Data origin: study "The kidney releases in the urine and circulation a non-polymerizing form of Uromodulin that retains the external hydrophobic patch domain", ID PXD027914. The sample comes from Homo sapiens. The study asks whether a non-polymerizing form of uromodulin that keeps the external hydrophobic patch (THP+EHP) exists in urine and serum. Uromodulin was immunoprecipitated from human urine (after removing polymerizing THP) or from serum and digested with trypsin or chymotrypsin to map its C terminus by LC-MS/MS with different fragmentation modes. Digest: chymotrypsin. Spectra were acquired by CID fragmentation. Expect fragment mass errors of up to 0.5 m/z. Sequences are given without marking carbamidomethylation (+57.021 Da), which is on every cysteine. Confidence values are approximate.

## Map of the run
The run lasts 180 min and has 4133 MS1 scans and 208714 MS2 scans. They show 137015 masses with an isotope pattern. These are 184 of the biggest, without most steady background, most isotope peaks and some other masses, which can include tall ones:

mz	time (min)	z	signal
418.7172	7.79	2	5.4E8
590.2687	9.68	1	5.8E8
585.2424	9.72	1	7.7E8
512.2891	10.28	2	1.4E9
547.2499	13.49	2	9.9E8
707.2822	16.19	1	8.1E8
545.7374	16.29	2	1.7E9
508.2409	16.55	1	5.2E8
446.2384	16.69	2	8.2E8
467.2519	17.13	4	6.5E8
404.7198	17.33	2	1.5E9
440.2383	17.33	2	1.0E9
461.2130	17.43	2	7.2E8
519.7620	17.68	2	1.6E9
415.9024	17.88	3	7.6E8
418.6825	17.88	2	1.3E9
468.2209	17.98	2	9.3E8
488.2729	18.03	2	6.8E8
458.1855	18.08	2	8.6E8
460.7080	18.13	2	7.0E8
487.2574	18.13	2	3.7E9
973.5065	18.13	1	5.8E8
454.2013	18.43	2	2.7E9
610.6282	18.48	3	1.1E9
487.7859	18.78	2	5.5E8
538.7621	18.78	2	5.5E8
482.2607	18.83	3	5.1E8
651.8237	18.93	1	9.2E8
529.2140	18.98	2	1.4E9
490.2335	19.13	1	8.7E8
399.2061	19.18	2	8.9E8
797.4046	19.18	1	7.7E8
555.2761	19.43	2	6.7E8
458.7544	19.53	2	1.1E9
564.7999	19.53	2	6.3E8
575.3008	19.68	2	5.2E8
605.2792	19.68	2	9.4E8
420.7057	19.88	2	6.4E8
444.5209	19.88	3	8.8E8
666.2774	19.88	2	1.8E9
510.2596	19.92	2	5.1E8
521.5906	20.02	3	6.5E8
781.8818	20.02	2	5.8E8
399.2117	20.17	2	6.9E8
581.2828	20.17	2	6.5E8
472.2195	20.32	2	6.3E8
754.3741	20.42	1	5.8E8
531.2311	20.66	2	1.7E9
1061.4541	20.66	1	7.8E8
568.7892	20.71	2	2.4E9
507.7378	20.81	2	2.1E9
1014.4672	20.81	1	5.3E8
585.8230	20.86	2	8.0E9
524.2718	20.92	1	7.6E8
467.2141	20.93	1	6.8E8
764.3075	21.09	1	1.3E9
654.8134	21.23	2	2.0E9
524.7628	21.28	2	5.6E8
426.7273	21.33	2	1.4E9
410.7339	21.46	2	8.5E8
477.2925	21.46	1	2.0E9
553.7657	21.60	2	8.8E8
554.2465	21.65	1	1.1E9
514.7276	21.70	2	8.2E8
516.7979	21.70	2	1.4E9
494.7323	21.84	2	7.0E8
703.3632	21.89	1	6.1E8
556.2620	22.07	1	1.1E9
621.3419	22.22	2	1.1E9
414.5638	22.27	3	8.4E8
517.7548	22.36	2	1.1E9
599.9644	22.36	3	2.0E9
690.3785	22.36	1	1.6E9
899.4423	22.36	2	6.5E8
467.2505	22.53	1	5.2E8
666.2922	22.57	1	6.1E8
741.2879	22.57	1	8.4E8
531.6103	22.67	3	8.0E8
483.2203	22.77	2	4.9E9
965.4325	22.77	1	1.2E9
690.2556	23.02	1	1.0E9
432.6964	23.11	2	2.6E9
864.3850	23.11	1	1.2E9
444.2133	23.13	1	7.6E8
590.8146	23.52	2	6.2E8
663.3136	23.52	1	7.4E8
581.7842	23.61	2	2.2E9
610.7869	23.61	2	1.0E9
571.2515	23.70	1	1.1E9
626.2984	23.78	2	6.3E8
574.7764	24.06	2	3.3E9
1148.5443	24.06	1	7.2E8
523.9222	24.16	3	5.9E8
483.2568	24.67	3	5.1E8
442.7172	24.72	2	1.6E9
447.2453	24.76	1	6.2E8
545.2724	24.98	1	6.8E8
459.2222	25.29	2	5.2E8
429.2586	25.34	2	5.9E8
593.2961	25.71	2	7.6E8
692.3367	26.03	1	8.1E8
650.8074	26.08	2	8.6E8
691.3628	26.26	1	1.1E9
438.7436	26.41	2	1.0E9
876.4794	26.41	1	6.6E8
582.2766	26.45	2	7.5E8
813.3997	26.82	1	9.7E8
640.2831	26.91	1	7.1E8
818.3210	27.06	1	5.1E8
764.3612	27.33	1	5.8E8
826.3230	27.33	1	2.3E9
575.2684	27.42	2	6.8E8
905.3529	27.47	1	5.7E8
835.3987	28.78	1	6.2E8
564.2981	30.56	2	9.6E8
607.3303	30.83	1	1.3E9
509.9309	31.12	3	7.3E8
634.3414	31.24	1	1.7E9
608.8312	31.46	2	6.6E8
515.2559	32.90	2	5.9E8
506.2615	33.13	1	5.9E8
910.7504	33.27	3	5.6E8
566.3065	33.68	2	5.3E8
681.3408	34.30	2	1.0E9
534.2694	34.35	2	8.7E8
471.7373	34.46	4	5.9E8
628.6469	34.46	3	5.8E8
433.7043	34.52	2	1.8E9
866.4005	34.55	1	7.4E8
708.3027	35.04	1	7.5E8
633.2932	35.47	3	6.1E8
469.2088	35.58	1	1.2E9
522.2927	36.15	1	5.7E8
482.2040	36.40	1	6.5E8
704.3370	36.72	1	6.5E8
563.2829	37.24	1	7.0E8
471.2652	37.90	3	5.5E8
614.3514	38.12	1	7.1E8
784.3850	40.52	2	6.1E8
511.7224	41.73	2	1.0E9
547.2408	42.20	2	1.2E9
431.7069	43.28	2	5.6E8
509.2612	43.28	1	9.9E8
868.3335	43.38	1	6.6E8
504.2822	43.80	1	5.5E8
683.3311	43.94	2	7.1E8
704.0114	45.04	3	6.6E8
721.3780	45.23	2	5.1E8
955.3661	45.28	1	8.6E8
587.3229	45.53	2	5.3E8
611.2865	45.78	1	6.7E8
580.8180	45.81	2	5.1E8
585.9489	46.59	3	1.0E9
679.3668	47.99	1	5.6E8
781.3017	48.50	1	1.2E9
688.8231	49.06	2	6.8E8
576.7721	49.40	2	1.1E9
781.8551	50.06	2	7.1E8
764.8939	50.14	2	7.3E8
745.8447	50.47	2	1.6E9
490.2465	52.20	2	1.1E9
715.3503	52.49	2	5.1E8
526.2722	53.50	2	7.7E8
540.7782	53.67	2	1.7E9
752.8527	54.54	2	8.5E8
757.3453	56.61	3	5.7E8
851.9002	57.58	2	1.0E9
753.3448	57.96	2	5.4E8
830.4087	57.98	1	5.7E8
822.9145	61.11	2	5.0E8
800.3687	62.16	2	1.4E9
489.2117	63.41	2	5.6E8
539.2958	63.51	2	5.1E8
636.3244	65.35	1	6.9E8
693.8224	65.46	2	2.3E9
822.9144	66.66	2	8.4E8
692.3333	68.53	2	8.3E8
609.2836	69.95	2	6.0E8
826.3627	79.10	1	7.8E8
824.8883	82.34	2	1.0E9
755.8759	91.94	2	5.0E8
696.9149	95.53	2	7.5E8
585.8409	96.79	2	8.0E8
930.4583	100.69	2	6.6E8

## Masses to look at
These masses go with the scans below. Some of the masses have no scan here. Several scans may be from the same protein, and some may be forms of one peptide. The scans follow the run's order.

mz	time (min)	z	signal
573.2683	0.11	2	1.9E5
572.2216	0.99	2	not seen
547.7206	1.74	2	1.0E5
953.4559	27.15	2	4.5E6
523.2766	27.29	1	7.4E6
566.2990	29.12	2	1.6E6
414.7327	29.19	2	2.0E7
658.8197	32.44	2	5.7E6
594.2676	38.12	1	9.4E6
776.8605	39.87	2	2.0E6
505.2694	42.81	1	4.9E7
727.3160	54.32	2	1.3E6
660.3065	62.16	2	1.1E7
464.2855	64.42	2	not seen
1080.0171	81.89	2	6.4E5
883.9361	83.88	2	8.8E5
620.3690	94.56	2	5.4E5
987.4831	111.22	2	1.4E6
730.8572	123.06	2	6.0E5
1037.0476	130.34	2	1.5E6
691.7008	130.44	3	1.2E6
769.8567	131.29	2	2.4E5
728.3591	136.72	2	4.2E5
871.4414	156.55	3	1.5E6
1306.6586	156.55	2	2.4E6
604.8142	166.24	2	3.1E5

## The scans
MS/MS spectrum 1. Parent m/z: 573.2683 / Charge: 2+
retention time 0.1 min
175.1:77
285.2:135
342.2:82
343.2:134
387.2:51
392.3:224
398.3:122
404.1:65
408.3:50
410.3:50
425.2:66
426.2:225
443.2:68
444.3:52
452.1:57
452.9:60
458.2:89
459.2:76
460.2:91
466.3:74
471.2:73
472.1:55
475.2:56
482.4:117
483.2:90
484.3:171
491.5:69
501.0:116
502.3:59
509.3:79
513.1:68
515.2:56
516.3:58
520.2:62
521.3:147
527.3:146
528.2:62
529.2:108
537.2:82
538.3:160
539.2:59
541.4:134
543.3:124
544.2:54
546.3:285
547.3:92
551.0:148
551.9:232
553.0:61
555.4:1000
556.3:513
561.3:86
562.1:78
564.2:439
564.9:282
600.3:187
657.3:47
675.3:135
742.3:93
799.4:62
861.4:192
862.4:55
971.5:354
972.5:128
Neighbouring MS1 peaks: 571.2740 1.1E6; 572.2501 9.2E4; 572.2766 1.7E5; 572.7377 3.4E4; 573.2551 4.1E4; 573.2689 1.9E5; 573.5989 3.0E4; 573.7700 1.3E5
Fragment ions: 175.1 -> y1 +R | 404.1 -> y4 +GGD | 475.2 -> y5 +A | 546.3 -> y6 +A | 675.3 -> y7 +E | 861.4 -> y9 +GE | 509.3 -> y10^2 +R | 285.2 -> b3 +GAR | 342.2 -> b4 +G | 471.2 -> b5 +E | 600.3 -> b6 +E | 742.3 -> b8 +AA | 799.4 -> b9 +G | 971.5 -> b11 +GD | 387.2 -> y4-17 | 458.2 -> y5-17 | 529.2 -> y6-17 | 657.3 -> y7-18 | 443.2 -> a5 | 564.2 -> precursor-18^2 | 547.3 -> y6 iso1 | 862.4 -> y9 iso1 | 972.5 -> b11 iso1
Best hit: GARGEEAAGGDR 0.99
From: 5-hydroxymethyl-dUMP N-hydrolase (DNPH1, O43598)

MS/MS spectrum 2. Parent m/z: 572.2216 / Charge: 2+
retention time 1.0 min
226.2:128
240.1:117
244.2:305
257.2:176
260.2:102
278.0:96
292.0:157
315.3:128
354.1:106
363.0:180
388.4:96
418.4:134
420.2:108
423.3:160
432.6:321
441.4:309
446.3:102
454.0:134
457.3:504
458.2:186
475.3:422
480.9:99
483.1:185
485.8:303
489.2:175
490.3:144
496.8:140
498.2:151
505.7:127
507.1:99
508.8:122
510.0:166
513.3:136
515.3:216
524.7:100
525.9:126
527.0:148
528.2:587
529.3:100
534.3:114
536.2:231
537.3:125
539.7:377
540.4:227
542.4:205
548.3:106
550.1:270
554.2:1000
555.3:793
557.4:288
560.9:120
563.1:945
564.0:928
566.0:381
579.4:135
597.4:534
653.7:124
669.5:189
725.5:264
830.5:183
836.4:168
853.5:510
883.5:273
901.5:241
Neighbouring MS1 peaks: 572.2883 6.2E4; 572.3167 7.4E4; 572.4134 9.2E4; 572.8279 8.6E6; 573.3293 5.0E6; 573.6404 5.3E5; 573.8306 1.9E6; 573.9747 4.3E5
Fragment ions: no assignments
Best hit: not identified

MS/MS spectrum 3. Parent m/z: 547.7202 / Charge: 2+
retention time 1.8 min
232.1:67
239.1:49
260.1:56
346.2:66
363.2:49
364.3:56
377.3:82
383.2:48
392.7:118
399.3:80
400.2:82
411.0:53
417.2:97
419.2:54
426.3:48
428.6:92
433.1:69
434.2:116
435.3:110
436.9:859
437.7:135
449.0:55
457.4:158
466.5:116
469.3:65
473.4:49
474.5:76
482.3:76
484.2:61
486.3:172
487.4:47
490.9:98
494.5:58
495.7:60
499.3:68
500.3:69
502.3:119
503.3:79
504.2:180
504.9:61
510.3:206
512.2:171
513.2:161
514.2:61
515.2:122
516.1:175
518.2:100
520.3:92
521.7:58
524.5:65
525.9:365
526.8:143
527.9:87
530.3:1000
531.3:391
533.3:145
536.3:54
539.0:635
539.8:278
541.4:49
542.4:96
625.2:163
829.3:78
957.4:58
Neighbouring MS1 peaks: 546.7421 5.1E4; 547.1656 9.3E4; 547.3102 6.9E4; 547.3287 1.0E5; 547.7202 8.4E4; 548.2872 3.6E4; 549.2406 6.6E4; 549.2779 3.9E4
Fragment ions: 829.3 -> y6 | 957.4 -> y7 +Q | 392.7 -> b6^2 | 457.4 -> b7^2 +E | 539.0 -> precursor-18^2
Best hit: HQCRSDEY 0.75
From: Sortilin-related receptor (SORL1, Q92673), if the peptide is right

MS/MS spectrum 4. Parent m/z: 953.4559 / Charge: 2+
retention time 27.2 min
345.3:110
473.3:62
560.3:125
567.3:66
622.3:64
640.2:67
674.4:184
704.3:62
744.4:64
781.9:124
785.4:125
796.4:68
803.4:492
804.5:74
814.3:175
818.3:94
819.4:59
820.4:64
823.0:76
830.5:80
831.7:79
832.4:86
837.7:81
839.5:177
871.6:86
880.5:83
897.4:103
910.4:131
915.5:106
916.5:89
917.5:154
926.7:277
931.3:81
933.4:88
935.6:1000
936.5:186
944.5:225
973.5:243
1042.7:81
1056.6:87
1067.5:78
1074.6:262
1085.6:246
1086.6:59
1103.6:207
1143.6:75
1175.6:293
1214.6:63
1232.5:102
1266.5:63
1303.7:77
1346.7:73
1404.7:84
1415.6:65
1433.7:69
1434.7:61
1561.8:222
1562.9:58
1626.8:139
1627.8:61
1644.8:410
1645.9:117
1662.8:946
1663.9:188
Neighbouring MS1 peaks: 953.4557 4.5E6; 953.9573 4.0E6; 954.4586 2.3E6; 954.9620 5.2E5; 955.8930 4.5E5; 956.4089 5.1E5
Fragment ions: 345.3 -> y3 +TPQ | 473.3 -> y4 +K | 560.3 -> y5 +S | 674.4 -> y6 +N | 803.4 -> y7 +E | 916.5 -> y8 +I | 973.5 -> y9 +G | 1074.6 -> y10 +T | 1175.6 -> y11 +T | 1303.7 -> y12 +Q | 1404.7 -> y13 +T | 839.5 -> y16^2 +DGT | 832.4 -> b8 | 933.4 -> b9 +T | 1103.6 -> b11 +GI | 1232.5 -> b12 +E | 1346.7 -> b13 +N | 1433.7 -> b14 +S | 1561.8 -> b15 +K | 1662.8 -> b16 +T | 785.4 -> y7-18 | 1056.6 -> y10-18 | 744.4 -> y14-18^2 | 830.5 -> y16-18^2 | 814.3 -> b8-18 | 915.5 -> b9-18 | 1085.6 -> b11-18 | 1214.6 -> b12-18 | 1415.6 -> b14-18 | 1644.8 -> b16-18 | 944.5 -> precursor-18^2 | 1434.7 -> b14 iso1 | 1645.9 -> b16-18 iso1 | 1663.9 -> b16 iso1
Best hit: EVDGTTQTTGIENSKTPQ 0.99

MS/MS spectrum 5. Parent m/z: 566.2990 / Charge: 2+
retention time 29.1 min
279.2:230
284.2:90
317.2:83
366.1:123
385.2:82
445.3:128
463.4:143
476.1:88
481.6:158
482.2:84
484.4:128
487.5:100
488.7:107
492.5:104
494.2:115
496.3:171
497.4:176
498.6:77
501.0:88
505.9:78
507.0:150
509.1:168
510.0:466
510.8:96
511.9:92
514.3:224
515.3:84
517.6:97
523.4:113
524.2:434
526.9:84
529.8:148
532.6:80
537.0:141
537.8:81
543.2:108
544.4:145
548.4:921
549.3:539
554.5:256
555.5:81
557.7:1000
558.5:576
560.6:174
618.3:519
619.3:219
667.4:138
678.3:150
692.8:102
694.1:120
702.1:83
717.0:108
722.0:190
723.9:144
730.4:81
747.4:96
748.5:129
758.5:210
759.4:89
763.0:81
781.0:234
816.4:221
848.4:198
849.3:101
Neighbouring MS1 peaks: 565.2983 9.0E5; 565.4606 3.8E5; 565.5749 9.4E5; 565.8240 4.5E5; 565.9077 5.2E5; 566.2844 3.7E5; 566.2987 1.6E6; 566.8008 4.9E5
Fragment ions: 618.3 -> y6 | 747.4 -> y7 +E | 848.4 -> y8 +T | 284.2 -> b3 +GLL | 385.2 -> b4 +T | 514.3 -> b5 +E | 496.3 -> b5-18 | 557.7 -> precursor-18^2 | 515.3 -> b5 iso1 | 619.3 -> y6 iso1 | 849.3 -> y8 iso1
Best hit: GLLTEPGEKST 0.99
From: Sortilin-related receptor (SORL1, Q92673)

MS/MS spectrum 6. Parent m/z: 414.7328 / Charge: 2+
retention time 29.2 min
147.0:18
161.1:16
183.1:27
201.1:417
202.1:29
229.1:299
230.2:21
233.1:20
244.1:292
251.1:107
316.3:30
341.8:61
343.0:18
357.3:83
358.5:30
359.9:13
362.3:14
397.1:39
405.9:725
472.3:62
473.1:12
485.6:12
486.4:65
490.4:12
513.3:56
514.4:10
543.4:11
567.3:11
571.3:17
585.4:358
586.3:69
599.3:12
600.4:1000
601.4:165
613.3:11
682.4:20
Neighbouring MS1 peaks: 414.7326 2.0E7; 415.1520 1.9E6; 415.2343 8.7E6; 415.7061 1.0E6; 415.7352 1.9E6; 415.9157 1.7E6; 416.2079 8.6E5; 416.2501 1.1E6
Fragment ions: 244.1 -> y2 +PQ | 357.3 -> y3 +L | 513.3 -> y4 +R | 600.4 -> y5 +S | 229.1 -> b2 +DL | 316.3 -> b3 +S | 472.3 -> b4 +R | 585.4 -> b5 +L | 682.4 -> b6 +P | 341.8 -> b6^2 | 201.1 -> a2 | 405.9 -> precursor-18^2 | 473.1 -> b4 iso1 | 514.4 -> y4 iso1 | 586.3 -> b5 iso1 | 601.4 -> y5 iso1
Best hit: DLSRLPQ 0.90

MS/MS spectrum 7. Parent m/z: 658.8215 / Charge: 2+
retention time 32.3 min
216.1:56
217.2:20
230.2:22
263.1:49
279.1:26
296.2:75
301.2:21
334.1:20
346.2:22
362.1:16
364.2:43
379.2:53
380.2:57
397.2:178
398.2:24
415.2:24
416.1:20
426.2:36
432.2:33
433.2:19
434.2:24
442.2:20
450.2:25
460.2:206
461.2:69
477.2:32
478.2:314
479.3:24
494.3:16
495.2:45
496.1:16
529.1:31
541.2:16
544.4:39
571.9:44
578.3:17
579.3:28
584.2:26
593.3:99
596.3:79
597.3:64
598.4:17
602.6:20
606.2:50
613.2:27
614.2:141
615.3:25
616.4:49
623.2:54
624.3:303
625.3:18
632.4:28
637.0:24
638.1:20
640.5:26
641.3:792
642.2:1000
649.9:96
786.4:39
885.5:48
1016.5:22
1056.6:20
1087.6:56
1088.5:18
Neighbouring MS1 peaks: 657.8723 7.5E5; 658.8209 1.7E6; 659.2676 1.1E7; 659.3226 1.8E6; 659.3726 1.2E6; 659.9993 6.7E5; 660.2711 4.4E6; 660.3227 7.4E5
Fragment ions: 786.4 -> y6 | 885.5 -> y7 +V | 1016.5 -> y8 +M | 1087.6 -> y9 +A | 544.4 -> y9^2 | 230.2 -> b2 +TQ | 301.2 -> b3 +A | 432.2 -> b4 +M | 460.2 -> b8^2 | 1056.6 -> b9 +H | 593.3 -> b10^2 +E | 380.2 -> y3-18 | 415.2 -> b4-17 | 642.2 -> b6-18 | 649.9 -> precursor-18^2 | 1088.5 -> y9 iso1
Best hit: TQAMVEKMHEL 0.99
From: Protein FAM151A (FAM151A, Q8WW52)

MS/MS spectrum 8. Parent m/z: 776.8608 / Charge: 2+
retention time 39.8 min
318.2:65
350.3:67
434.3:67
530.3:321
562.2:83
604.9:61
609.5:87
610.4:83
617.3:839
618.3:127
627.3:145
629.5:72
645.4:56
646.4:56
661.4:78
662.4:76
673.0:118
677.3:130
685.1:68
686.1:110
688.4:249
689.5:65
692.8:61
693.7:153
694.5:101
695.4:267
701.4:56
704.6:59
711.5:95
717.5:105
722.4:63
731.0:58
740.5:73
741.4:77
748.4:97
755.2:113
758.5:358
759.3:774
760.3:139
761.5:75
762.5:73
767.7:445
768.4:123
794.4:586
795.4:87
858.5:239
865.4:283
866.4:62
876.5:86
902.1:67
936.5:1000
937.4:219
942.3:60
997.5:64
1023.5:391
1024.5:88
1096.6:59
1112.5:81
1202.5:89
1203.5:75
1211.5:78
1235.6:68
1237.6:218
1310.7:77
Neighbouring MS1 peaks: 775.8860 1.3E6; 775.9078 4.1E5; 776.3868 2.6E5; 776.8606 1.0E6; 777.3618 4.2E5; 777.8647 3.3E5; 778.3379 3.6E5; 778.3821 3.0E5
Fragment ions: 318.2 -> y3 +PTT | 530.3 -> y5 +PD | 617.3 -> y6 +S | 688.4 -> y7 +A | 759.3 -> y8 +A | 858.5 -> y9 +V | 1237.6 -> y13 | 695.4 -> b7 | 794.4 -> b8 +V | 865.4 -> b9 +A | 936.5 -> b10 +A | 1023.5 -> b11 +S | 1235.6 -> b13 +PD | 741.4 -> y8-18 | 677.3 -> b7-18 | 767.7 -> precursor-18^2 | 618.3 -> y6 iso1 | 689.5 -> y7 iso1 | 760.3 -> y8 iso1 | 795.4 -> b8 iso1 | 866.4 -> b9 iso1 | 937.4 -> b10 iso1 | 1024.5 -> b11 iso1
Best hit: EADPPGQVAASPDPTT 0.90
From: 5-hydroxymethyl-dUMP N-hydrolase (DNPH1, O43598)

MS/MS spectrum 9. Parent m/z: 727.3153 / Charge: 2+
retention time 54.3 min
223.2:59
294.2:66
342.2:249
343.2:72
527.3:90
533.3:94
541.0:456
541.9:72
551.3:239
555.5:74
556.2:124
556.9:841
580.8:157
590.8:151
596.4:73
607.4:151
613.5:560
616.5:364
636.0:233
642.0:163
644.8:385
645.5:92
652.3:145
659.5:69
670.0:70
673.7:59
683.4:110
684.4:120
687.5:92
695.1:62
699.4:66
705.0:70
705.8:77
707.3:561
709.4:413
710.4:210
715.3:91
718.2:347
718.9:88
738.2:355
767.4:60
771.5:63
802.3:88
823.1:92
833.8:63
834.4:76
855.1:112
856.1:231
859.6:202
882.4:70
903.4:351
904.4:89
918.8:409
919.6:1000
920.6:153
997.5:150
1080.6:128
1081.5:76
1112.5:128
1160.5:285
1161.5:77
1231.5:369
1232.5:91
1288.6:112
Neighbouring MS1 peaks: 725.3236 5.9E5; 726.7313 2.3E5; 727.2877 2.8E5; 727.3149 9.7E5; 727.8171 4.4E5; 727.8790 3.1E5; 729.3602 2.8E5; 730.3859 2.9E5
Fragment ions: 223.2 -> y2 +GF | 294.2 -> y3 +A | 687.5 -> y6 +DDY | 802.3 -> y7 +D | 903.4 -> y8 +T | 551.3 -> b5 | 652.3 -> b6 +T | 767.4 -> b7 +D | 882.4 -> b8 +D | 997.5 -> b9 +D | 1160.5 -> b10 +Y | 580.8 -> b10^2 | 1231.5 -> b11 +A | 616.5 -> b11^2 | 1288.6 -> b12 +G | 644.8 -> b12^2 | 533.3 -> b5-18 | 718.2 -> precursor-18^2 | 904.4 -> y8 iso1 | 1161.5 -> b10 iso1 | 1232.5 -> b11 iso1
Best hit: HVNTVTDDDYAGF 0.99
From: Cartilage oligomeric matrix protein (COMP, P49747) (or a close relative)

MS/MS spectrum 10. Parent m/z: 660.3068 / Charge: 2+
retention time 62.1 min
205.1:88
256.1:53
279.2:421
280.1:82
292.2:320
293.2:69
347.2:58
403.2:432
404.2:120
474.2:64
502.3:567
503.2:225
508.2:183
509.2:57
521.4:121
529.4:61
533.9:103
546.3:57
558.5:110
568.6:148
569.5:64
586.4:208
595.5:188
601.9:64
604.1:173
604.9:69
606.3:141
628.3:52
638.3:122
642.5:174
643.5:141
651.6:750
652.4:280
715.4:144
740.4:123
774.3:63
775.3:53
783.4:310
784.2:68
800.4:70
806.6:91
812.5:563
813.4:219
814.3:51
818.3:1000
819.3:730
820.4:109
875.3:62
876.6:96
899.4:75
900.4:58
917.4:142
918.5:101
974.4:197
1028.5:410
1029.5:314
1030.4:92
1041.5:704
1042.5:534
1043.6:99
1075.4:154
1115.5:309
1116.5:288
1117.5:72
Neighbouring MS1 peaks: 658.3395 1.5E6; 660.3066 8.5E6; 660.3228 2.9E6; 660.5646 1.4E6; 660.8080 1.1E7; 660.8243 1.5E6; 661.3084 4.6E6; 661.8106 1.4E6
Fragment ions: 205.1 -> y1 +W | 292.2 -> y2 +S | 508.2 -> y4 +SE | 818.3 -> y7 +PGR | 917.4 -> y8 +V | 568.6 -> y10^2 +AM(ox) | 604.1 -> y11^2 +A | 256.1 -> b3 +(ac)-AAA | 403.2 -> b4 +M(ox) | 502.3 -> b5 +V | 812.5 -> b8 +PGR | 1028.5 -> b10 +SE | 1115.5 -> b11 +S | 558.5 -> b11^2 | 800.4 -> y7-18 | 638.3 -> b7-18 | 474.2 -> a5 | 628.3 -> a7 | 651.6 -> precursor-18^2 | 404.2 -> b4 iso1 | 503.2 -> b5 iso1 | 509.2 -> y4 iso1 | 813.4 -> b8 iso1 | 918.5 -> y8 iso1 | 1029.5 -> b10 iso1
Best hit: (ac)-AAAM(ox)VPGRSESW 0.99
From: 5-hydroxymethyl-dUMP N-hydrolase (DNPH1, O43598)

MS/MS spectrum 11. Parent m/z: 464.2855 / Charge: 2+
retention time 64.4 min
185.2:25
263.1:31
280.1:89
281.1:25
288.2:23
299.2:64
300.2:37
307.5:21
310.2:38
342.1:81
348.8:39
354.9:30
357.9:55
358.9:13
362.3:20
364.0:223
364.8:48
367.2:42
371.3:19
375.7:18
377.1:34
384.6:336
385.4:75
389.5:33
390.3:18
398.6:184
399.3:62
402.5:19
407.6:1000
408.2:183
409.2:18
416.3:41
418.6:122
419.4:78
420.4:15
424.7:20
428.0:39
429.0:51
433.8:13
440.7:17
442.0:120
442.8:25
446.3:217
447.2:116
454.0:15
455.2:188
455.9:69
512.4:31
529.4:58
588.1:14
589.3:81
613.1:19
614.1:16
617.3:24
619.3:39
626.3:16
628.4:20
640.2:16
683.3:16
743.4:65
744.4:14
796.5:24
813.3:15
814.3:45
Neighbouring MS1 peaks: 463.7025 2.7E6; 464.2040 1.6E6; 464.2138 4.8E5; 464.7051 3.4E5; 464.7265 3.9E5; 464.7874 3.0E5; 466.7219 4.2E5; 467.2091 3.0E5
Fragment ions: 288.2 -> y2 +RL | 416.3 -> y3 +Q | 529.4 -> y4 +I | 628.4 -> y5 +V | 743.4 -> y6 +D | 185.2 -> b2 +AL | 796.5 -> b7 | 455.2 -> precursor-18^2 | 744.4 -> y6 iso1
Best hit: ALDVIQRL 0.95
From: Sortilin-related receptor (SORL1, Q92673)

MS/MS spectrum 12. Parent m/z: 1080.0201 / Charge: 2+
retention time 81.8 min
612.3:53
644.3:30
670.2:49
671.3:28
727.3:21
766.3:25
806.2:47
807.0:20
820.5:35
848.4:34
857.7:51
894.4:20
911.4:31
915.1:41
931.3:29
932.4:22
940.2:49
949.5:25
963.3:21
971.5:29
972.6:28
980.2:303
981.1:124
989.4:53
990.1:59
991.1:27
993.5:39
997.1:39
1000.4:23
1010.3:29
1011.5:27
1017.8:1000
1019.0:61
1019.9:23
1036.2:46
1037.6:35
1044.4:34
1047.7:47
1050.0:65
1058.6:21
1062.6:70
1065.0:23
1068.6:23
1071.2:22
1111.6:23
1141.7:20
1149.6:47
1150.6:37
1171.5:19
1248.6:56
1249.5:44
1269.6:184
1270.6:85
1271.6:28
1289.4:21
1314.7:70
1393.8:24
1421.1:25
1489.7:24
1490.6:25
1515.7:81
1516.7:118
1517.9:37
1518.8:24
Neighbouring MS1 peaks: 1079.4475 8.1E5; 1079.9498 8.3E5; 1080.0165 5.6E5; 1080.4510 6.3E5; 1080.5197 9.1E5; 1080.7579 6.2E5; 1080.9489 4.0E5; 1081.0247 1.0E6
Fragment ions: 766.3 -> y7 | 1149.6 -> y10 +INR | 1248.6 -> y11 +V | 1515.7 -> y14 +PGI | 644.3 -> b6 | 911.4 -> b9 +PGI | 1010.3 -> b10 +V | 1393.8 -> b13 +INR | 1490.6 -> b14 +P | 894.4 -> b9-17 | 993.5 -> b10-17 | 1150.6 -> y10 iso1 | 1249.5 -> y11 iso1
Best hit: SEDNPTPGIVINRPN(deam)GTDVY 0.90
From: Legumain (LGMN, Q99538)

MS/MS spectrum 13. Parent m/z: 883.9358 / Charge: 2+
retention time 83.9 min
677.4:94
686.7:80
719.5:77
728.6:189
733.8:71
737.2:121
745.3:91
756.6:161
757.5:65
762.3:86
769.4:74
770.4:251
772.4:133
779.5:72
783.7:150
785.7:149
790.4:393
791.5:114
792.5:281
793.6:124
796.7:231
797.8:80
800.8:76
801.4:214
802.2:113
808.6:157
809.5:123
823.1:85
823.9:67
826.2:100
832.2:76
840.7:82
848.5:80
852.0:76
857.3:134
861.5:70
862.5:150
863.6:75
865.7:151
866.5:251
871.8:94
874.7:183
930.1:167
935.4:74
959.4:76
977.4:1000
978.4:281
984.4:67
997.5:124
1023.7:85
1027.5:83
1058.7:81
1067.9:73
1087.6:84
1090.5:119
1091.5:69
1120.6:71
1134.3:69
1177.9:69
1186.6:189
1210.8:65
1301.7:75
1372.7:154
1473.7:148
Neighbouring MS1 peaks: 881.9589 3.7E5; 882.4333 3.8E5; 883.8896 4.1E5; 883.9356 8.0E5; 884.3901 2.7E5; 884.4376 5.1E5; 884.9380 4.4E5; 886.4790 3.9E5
Fragment ions: 997.5 -> y9 | 770.4 -> b7 | 857.3 -> b8 +S | 1087.6 -> b10 +TE | 1186.6 -> b11 +V | 1301.7 -> b12 +N(deam) | 1372.7 -> b13 +A | 1473.7 -> b14 +T
Best hit: KGPNM(ox)LISTEVN(deam)ATQF 0.98
From: Protein FAM151A (FAM151A, Q8WW52)

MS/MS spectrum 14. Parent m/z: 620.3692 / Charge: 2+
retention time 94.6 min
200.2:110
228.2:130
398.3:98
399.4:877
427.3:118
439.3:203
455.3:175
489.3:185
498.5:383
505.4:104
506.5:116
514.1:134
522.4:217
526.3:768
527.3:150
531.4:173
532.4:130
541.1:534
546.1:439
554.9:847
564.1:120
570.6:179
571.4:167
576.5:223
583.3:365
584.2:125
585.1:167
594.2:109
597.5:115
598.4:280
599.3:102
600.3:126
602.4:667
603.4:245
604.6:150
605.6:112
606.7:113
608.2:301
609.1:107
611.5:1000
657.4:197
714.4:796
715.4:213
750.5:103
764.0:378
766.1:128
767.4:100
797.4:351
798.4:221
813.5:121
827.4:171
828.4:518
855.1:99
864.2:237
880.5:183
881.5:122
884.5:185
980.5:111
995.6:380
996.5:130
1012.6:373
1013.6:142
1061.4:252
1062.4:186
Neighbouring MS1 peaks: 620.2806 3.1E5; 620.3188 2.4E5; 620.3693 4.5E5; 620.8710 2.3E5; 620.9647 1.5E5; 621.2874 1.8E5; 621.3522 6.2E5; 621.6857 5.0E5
Fragment ions: 657.4 -> y6 | 714.4 -> y7 +G | 813.5 -> y8 +V | 884.5 -> y9 +A | 1012.6 -> y10 +K | 228.2 -> b2 +NI | 427.3 -> b4 +KA | 526.3 -> b5 +V | 583.3 -> b6 +G | 767.4 -> b8 +PS | 880.5 -> b9 +L | 995.6 -> b10 +D | 498.5 -> b10^2 | 554.9 -> b11^2 +L | 455.3 -> y4-18 | 200.2 -> a2 | 611.5 -> precursor-18^2 | 527.3 -> b5 iso1 | 584.2 -> b6 iso1 | 715.4 -> y7 iso1 | 881.5 -> b9 iso1 | 996.5 -> b10 iso1 | 1013.6 -> y10 iso1
Best hit: NIKAVGPSLDLL 0.99
From: Protein FAM151A (FAM151A, Q8WW52)

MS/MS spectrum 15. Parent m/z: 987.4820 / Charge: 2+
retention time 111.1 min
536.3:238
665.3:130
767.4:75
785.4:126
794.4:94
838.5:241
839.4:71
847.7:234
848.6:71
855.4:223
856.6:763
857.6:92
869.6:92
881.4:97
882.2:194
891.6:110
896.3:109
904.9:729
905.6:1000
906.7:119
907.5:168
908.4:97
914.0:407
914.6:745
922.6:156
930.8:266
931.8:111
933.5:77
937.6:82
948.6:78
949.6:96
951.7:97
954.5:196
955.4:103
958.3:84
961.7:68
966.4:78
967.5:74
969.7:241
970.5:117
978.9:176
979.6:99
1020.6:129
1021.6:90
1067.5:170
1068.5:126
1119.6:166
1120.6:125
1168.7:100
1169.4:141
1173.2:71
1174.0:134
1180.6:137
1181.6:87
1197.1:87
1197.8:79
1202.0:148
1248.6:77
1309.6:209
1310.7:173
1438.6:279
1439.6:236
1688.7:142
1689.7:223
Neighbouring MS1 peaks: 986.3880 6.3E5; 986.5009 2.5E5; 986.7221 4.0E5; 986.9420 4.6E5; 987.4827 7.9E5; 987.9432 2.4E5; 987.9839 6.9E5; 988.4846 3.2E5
Fragment ions: 536.3 -> y4 | 665.3 -> y5 +E | 794.4 -> y6 +E | 907.5 -> y7 +L | 1020.6 -> y8 +I | 1119.6 -> y9 +V | 1248.6 -> y10 +E | 855.4 -> b7 | 954.5 -> b8 +V | 1067.5 -> b9 +I | 1180.6 -> b10 +L | 1309.6 -> b11 +E | 1438.6 -> b12 +E | 847.7 -> b14^2 +VR | 904.9 -> b15^2 +D | 838.5 -> b7-17 or b14-18^2 | 908.4 -> y7 iso1 | 955.4 -> b8 iso1 | 1021.6 -> y8 iso1 | 1068.5 -> b9 iso1 | 1120.6 -> y9 iso1 | 1181.6 -> b10 iso1 | 1310.7 -> b11 iso1 | 1439.6 -> b12 iso1
Best hit: (pyro)-QSRENQEVILEEVRDF 0.99
From: Sortilin-related receptor (SORL1, Q92673)

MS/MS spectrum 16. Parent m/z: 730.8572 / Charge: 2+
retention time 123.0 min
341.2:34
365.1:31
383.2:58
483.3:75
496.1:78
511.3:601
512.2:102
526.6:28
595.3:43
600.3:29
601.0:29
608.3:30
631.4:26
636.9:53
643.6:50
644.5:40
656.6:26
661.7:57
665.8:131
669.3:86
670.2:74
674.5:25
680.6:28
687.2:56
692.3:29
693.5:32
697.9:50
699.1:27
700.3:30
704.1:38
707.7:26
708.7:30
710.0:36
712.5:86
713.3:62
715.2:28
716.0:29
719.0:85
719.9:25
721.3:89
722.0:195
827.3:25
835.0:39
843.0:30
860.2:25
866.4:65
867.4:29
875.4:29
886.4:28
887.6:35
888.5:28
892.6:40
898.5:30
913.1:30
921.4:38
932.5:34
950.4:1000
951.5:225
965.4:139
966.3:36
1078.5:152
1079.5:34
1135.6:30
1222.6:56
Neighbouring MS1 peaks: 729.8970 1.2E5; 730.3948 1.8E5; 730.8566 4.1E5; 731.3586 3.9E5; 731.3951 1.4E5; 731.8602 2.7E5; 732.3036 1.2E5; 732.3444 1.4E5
Fragment ions: 383.2 -> y4 | 496.1 -> y5 +L | 595.3 -> y6 +V | 950.4 -> y9 +PEE | 511.3 -> b5 | 608.3 -> b6 +P | 866.4 -> b8 +EE | 965.4 -> b9 +V | 1078.5 -> b10 +L | 1135.6 -> b11 +G | 1222.6 -> b12 +S | 365.1 -> y4-18 | 932.5 -> y9-18 | 483.3 -> a5 | 722.0 -> precursor-18^2 | 512.2 -> b5 iso1 | 867.4 -> b8 iso1 | 951.5 -> y9 iso1 | 966.3 -> b9 iso1 | 1079.5 -> b10 iso1
Best hit: VAPGWPEEVLGSGY 0.99
From: Protein FAM151A (FAM151A, Q8WW52)

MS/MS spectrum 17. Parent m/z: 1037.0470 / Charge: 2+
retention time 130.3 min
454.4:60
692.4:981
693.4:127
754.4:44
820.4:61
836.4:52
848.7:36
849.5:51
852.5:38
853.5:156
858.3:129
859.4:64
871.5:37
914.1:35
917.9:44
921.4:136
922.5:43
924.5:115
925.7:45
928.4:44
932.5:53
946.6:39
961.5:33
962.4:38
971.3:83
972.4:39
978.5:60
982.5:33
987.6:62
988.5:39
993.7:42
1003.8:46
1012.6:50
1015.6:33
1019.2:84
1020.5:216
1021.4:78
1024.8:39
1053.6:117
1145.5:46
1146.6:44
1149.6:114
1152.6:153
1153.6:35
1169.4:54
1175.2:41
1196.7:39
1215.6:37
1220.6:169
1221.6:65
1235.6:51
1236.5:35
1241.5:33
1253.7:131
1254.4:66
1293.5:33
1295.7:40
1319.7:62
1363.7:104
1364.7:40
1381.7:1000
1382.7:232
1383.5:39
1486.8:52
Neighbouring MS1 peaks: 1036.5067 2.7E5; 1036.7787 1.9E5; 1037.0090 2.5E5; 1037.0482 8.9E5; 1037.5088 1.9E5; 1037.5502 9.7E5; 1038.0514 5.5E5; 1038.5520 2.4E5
Fragment ions: 692.4 -> y7 | 820.4 -> y8 +Q | 921.4 -> y9 +T | 1020.5 -> y10 +V | 1149.6 -> y11 +E | 1220.6 -> y12 +A | 1319.7 -> y13 +V | 754.4 -> b7 | 853.5 -> b8 +V | 924.5 -> b9 +A | 1053.6 -> b10 +E | 1152.6 -> b11 +V | 1253.7 -> b12 +T | 1381.7 -> b13 +Q | 836.4 -> b8-17 | 1363.7 -> b13-18 | 693.4 -> y7 iso1 | 922.5 -> y9 iso1 | 1021.4 -> y10 iso1 | 1153.6 -> b11 iso1 | 1221.6 -> y12 iso1 | 1382.7 -> b13 iso1
Best hit: LQQADVVVAEVTQPSLGVGY 0.90
From: 5-hydroxymethyl-dUMP N-hydrolase (DNPH1, O43598)

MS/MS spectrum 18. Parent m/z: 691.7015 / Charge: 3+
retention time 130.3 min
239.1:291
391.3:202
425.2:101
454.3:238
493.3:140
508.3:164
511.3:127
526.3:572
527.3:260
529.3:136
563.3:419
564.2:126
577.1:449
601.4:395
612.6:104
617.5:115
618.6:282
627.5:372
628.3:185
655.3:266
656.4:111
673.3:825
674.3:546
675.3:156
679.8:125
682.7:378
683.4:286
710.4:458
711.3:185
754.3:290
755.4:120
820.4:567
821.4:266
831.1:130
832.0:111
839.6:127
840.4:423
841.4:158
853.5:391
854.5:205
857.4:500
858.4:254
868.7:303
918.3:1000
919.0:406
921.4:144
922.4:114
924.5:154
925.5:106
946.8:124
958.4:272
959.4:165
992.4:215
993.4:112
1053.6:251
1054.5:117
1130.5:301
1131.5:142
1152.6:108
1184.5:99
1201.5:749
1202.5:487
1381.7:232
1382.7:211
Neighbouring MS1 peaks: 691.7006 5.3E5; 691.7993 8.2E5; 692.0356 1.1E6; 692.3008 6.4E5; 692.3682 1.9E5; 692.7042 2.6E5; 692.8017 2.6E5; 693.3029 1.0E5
The same neutral mass as scan 17, in a different charge state and at about the same time. Recurring here: that scan's b7, b8, b9, b10, b11, b13, y8 and y9.
Fragment ions: 239.1 -> y2 +GY | 508.3 -> y5 +LGV | 820.4 -> y8 +QPS | 921.4 -> y9 +T | 655.3 -> b6 | 754.3 -> b7 +V | 853.5 -> b8 +V | 924.5 -> b9 +A | 1053.6 -> b10 +E | 1152.6 -> b11 +V | 577.1 -> b11^2 | 627.5 -> b12^2 +T | 1381.7 -> b13 +Q | 840.4 -> b16^2 +PSL | 868.7 -> b17^2 +G | 918.3 -> b18^2 +V | 946.8 -> b19^2 +G | 831.1 -> b16-18^2 | 656.4 -> b6 iso1 | 755.4 -> b7 iso1 | 821.4 -> y8 iso1 | 854.5 -> b8 iso1 | 925.5 -> b9 iso1 | 1054.5 -> b10 iso1 | 1382.7 -> b13 iso1
Best hit: LQQADVVVAEVTQPSLGVGY 0.99
From: 5-hydroxymethyl-dUMP N-hydrolase (DNPH1, O43598)

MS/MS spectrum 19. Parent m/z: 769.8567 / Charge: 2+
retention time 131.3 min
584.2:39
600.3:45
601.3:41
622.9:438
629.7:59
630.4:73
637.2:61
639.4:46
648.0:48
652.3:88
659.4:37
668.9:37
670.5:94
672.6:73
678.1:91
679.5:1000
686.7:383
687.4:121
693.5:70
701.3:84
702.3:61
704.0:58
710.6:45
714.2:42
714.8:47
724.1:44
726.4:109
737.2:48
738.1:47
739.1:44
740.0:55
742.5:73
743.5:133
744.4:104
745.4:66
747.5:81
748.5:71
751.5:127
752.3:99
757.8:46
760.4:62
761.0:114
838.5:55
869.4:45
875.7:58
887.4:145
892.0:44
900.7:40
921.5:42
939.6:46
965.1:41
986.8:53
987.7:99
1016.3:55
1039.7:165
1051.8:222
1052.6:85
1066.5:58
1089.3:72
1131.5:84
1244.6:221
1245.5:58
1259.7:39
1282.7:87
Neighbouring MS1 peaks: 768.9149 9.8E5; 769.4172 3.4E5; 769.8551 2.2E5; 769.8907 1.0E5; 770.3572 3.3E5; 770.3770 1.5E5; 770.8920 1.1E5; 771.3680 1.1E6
Fragment ions: 652.3 -> y5 | 751.5 -> y6 +V | 1066.5 -> y9 +PMS | 701.3 -> b7 | 887.4 -> b9 +SV | 1131.5 -> b11 +ED | 1244.6 -> b12 +L | 869.4 -> b9-18 | 760.4 -> a8 | 761.0 -> precursor-18^2 | 1245.5 -> b12 iso1
Best hit: QAASDPMSVEDLLY 0.90
From: Protein FAM151A (FAM151A, Q8WW52)

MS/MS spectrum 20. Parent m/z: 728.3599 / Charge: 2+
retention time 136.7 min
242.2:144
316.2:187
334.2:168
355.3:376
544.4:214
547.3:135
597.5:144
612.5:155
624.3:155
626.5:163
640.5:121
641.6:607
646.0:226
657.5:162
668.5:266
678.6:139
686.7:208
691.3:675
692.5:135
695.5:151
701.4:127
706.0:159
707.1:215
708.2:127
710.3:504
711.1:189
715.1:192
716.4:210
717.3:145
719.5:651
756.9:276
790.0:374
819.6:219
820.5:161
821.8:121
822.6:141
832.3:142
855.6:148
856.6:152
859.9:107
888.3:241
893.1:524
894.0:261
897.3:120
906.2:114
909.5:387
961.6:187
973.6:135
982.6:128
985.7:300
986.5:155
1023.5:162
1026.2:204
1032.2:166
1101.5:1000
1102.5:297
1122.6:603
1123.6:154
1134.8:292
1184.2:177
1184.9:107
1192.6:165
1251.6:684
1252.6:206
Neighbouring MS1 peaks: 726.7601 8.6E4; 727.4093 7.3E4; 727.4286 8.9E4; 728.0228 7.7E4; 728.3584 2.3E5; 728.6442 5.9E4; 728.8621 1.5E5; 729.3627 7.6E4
Fragment ions: 334.2 -> y2 +EW | 547.3 -> y4 +NV | 717.3 -> y6 +GL | 832.3 -> y7 +D | 1101.5 -> y10 +PGD | 242.2 -> b2 +LQ | 355.3 -> b3 +L | 624.3 -> b6 +PGD | 909.5 -> b9 +DGL | 1023.5 -> b10 +N | 1122.6 -> b11 +V | 1251.6 -> b12 +E | 316.2 -> y2-18 | 719.5 -> precursor-18^2 | 1102.5 -> y10 iso1 | 1123.6 -> b11 iso1 | 1252.6 -> b12 iso1
Best hit: LQLPGDDGLNVEW 0.99
From: Protein FAM151A (FAM151A, Q8WW52)

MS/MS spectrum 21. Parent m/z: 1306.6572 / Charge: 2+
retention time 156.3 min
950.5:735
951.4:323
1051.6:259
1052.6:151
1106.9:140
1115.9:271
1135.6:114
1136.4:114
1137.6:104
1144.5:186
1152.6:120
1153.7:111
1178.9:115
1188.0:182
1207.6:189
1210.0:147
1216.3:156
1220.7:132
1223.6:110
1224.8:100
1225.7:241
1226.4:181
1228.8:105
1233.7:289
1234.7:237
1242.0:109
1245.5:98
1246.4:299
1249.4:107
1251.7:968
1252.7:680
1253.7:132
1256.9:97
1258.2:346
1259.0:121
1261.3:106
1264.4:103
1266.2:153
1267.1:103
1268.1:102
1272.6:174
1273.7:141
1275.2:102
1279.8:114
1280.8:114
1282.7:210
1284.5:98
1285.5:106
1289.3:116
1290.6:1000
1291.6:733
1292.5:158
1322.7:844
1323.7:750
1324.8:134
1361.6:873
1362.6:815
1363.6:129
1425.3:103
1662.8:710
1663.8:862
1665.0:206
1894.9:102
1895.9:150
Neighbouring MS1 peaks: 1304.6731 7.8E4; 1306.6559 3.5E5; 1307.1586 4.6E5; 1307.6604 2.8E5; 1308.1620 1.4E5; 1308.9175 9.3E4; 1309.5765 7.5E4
Fragment ions: 950.5 -> y9 | 1290.6 -> y12 +PGW | 1361.6 -> y13 +A | 1894.9 -> y18 | 1220.7 -> y23^2 | 1051.6 -> b10 | 1152.6 -> b11 +T | 1251.7 -> b12 +V | 1322.7 -> b13 +A | 1662.8 -> b16 +PGW | 1272.6 -> y12-18 | 1233.7 -> b12-18 | 951.4 -> y9 iso1 | 1052.6 -> b10 iso1 | 1153.7 -> b11 iso1 | 1234.7 -> b12-18 iso1 | 1252.7 -> b12 iso1 | 1273.7 -> y12-18 iso1 | 1291.6 -> y12 iso1 | 1323.7 -> b13 iso1 | 1362.6 -> y13 iso1 | 1663.8 -> b16 iso1
Best hit: TAVAEVFPHVTVAPGWPEEVLGSGY 0.99
From: Protein FAM151A (FAM151A, Q8WW52)

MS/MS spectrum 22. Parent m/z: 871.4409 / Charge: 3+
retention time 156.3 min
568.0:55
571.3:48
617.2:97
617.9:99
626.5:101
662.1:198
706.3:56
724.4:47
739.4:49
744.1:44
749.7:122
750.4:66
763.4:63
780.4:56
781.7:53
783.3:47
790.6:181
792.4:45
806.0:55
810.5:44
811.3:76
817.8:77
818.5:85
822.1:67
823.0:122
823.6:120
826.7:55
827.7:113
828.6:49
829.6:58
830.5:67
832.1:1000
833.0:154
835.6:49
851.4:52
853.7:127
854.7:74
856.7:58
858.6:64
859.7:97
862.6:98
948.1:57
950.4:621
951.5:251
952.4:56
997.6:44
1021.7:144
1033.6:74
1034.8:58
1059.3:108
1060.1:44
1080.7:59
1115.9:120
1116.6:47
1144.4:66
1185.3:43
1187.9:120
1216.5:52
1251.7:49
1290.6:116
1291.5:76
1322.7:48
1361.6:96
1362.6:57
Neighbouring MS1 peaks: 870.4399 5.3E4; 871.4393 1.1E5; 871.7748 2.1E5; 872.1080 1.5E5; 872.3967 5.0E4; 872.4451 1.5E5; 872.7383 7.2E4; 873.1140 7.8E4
The same neutral mass as scan 21, in a different charge state and at about the same time. Shared peaks include scan 21's b12, b13, y9, y12 and y13.
Fragment ions: 724.4 -> y7 | 950.4 -> y9 +PE | 1290.6 -> y12 +PGW | 1361.6 -> y13 +A | 948.1 -> y18^2 | 1021.7 -> y19^2 +F | 571.3 -> b6 | 1251.7 -> b12 | 626.5 -> b12^2 | 1322.7 -> b13 +A | 662.1 -> b13^2 | 832.1 -> b16^2 +PGW | 1059.3 -> b20^2 | 1115.9 -> b21^2 +L | 1187.9 -> b23^2 +GS | 706.3 -> y7-18 | 617.2 -> b12-18^2 | 823.0 -> b16-18^2 | 951.5 -> y9 iso1 | 1291.5 -> y12 iso1 | 1362.6 -> y13 iso1
Best hit: TAVAEVFPHVTVAPGWPEEVLGSGY 0.99
From: Protein FAM151A (FAM151A, Q8WW52)

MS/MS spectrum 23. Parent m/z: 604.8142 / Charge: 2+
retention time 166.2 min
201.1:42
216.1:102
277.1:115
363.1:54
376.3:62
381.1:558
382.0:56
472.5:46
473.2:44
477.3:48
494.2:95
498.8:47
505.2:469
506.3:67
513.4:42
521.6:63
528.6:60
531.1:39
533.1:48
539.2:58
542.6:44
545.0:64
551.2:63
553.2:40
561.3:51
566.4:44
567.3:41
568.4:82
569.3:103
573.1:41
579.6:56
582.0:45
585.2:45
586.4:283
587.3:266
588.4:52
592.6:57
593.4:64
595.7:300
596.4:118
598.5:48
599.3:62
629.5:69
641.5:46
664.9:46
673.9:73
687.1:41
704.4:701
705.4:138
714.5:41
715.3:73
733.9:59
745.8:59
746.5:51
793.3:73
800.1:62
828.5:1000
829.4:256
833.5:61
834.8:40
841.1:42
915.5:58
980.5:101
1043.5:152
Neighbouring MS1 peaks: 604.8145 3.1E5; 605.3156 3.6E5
Fragment ions: 381.1 -> y3 +SQF | 494.2 -> y4 +L | 704.4 -> y6 +PL | 833.5 -> y7 +E | 980.5 -> y8 +F | 376.3 -> b3 +DIF | 505.2 -> b4 +E | 715.3 -> b6 +PL | 828.5 -> b7 +L | 915.5 -> b8 +S | 1043.5 -> b9 +Q | 277.1 -> y2-17 | 363.1 -> y3-18 | 201.1 -> a2 | 595.7 -> precursor-18^2 | 382.0 -> y3 iso1 | 506.3 -> b4 iso1 | 705.4 -> y6 iso1 | 829.4 -> b7 iso1
Best hit: DIFEPLLSQF 0.99
From: Protein FAM151A (FAM151A, Q8WW52)

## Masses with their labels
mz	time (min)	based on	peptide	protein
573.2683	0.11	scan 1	GARGEEAAGGDR	DNPH1
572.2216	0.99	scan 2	unknown	-
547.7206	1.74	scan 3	HQCRSDEY (uncertain)	SORL1, if the peptide is right
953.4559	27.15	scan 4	EVDGTTQTTGIENSKTPQ	-
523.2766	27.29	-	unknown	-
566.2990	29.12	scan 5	GLLTEPGEKST	SORL1
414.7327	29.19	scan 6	DLSRLPQ	-
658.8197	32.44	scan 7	TQAMVEKMHEL	FAM151A
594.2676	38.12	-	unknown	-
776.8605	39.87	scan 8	EADPPGQVAASPDPTT	DNPH1
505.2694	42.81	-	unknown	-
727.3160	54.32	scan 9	HVNTVTDDDYAGF	COMP (or a close relative)
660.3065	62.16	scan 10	(ac)-AAAM(ox)VPGRSESW	DNPH1
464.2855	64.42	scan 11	ALDVIQRL	SORL1
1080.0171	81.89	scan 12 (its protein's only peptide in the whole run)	SEDNPTPGIVINRPN(deam)GTDVY	LGMN (rests on one peptide)
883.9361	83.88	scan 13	KGPNM(ox)LISTEVN(deam)ATQF	FAM151A
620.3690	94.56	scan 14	NIKAVGPSLDLL	FAM151A
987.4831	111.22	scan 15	(pyro)-QSRENQEVILEEVRDF	SORL1
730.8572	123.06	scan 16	VAPGWPEEVLGSGY	FAM151A
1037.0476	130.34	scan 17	LQQADVVVAEVTQPSLGVGY	DNPH1
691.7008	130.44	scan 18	LQQADVVVAEVTQPSLGVGY	DNPH1
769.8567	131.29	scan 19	QAASDPMSVEDLLY	FAM151A
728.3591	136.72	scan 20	LQLPGDDGLNVEW	FAM151A
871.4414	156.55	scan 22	TAVAEVFPHVTVAPGWPEEVLGSGY	FAM151A
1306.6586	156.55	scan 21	TAVAEVFPHVTVAPGWPEEVLGSGY	FAM151A
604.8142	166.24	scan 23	DIFEPLLSQF	FAM151A

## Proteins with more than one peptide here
- Scans 1, 8, 10, 17 and 18: 4 peptides of 5-hydroxymethyl-dUMP N-hydrolase (DNPH1, O43598). These scans cover residues 2-13, 63-74, 84-103 and 159-174 of its 174 residues.
- Scans 5, 11 and 15: 3 peptides of Sortilin-related receptor (SORL1, Q92673). These scans cover residues 285-300, 585-595 and 808-815 of its 2214 residues. Scan 3 may belong here too.
- Scans 7, 13, 14, 16, 19, 20, 21, 22 and 23: 8 peptides of Protein FAM151A (FAM151A, Q8WW52). These scans cover residues 146-157, 178-193, 224-234, 274-287, 300-309, 332-344 and 465-489 of its 585 residues.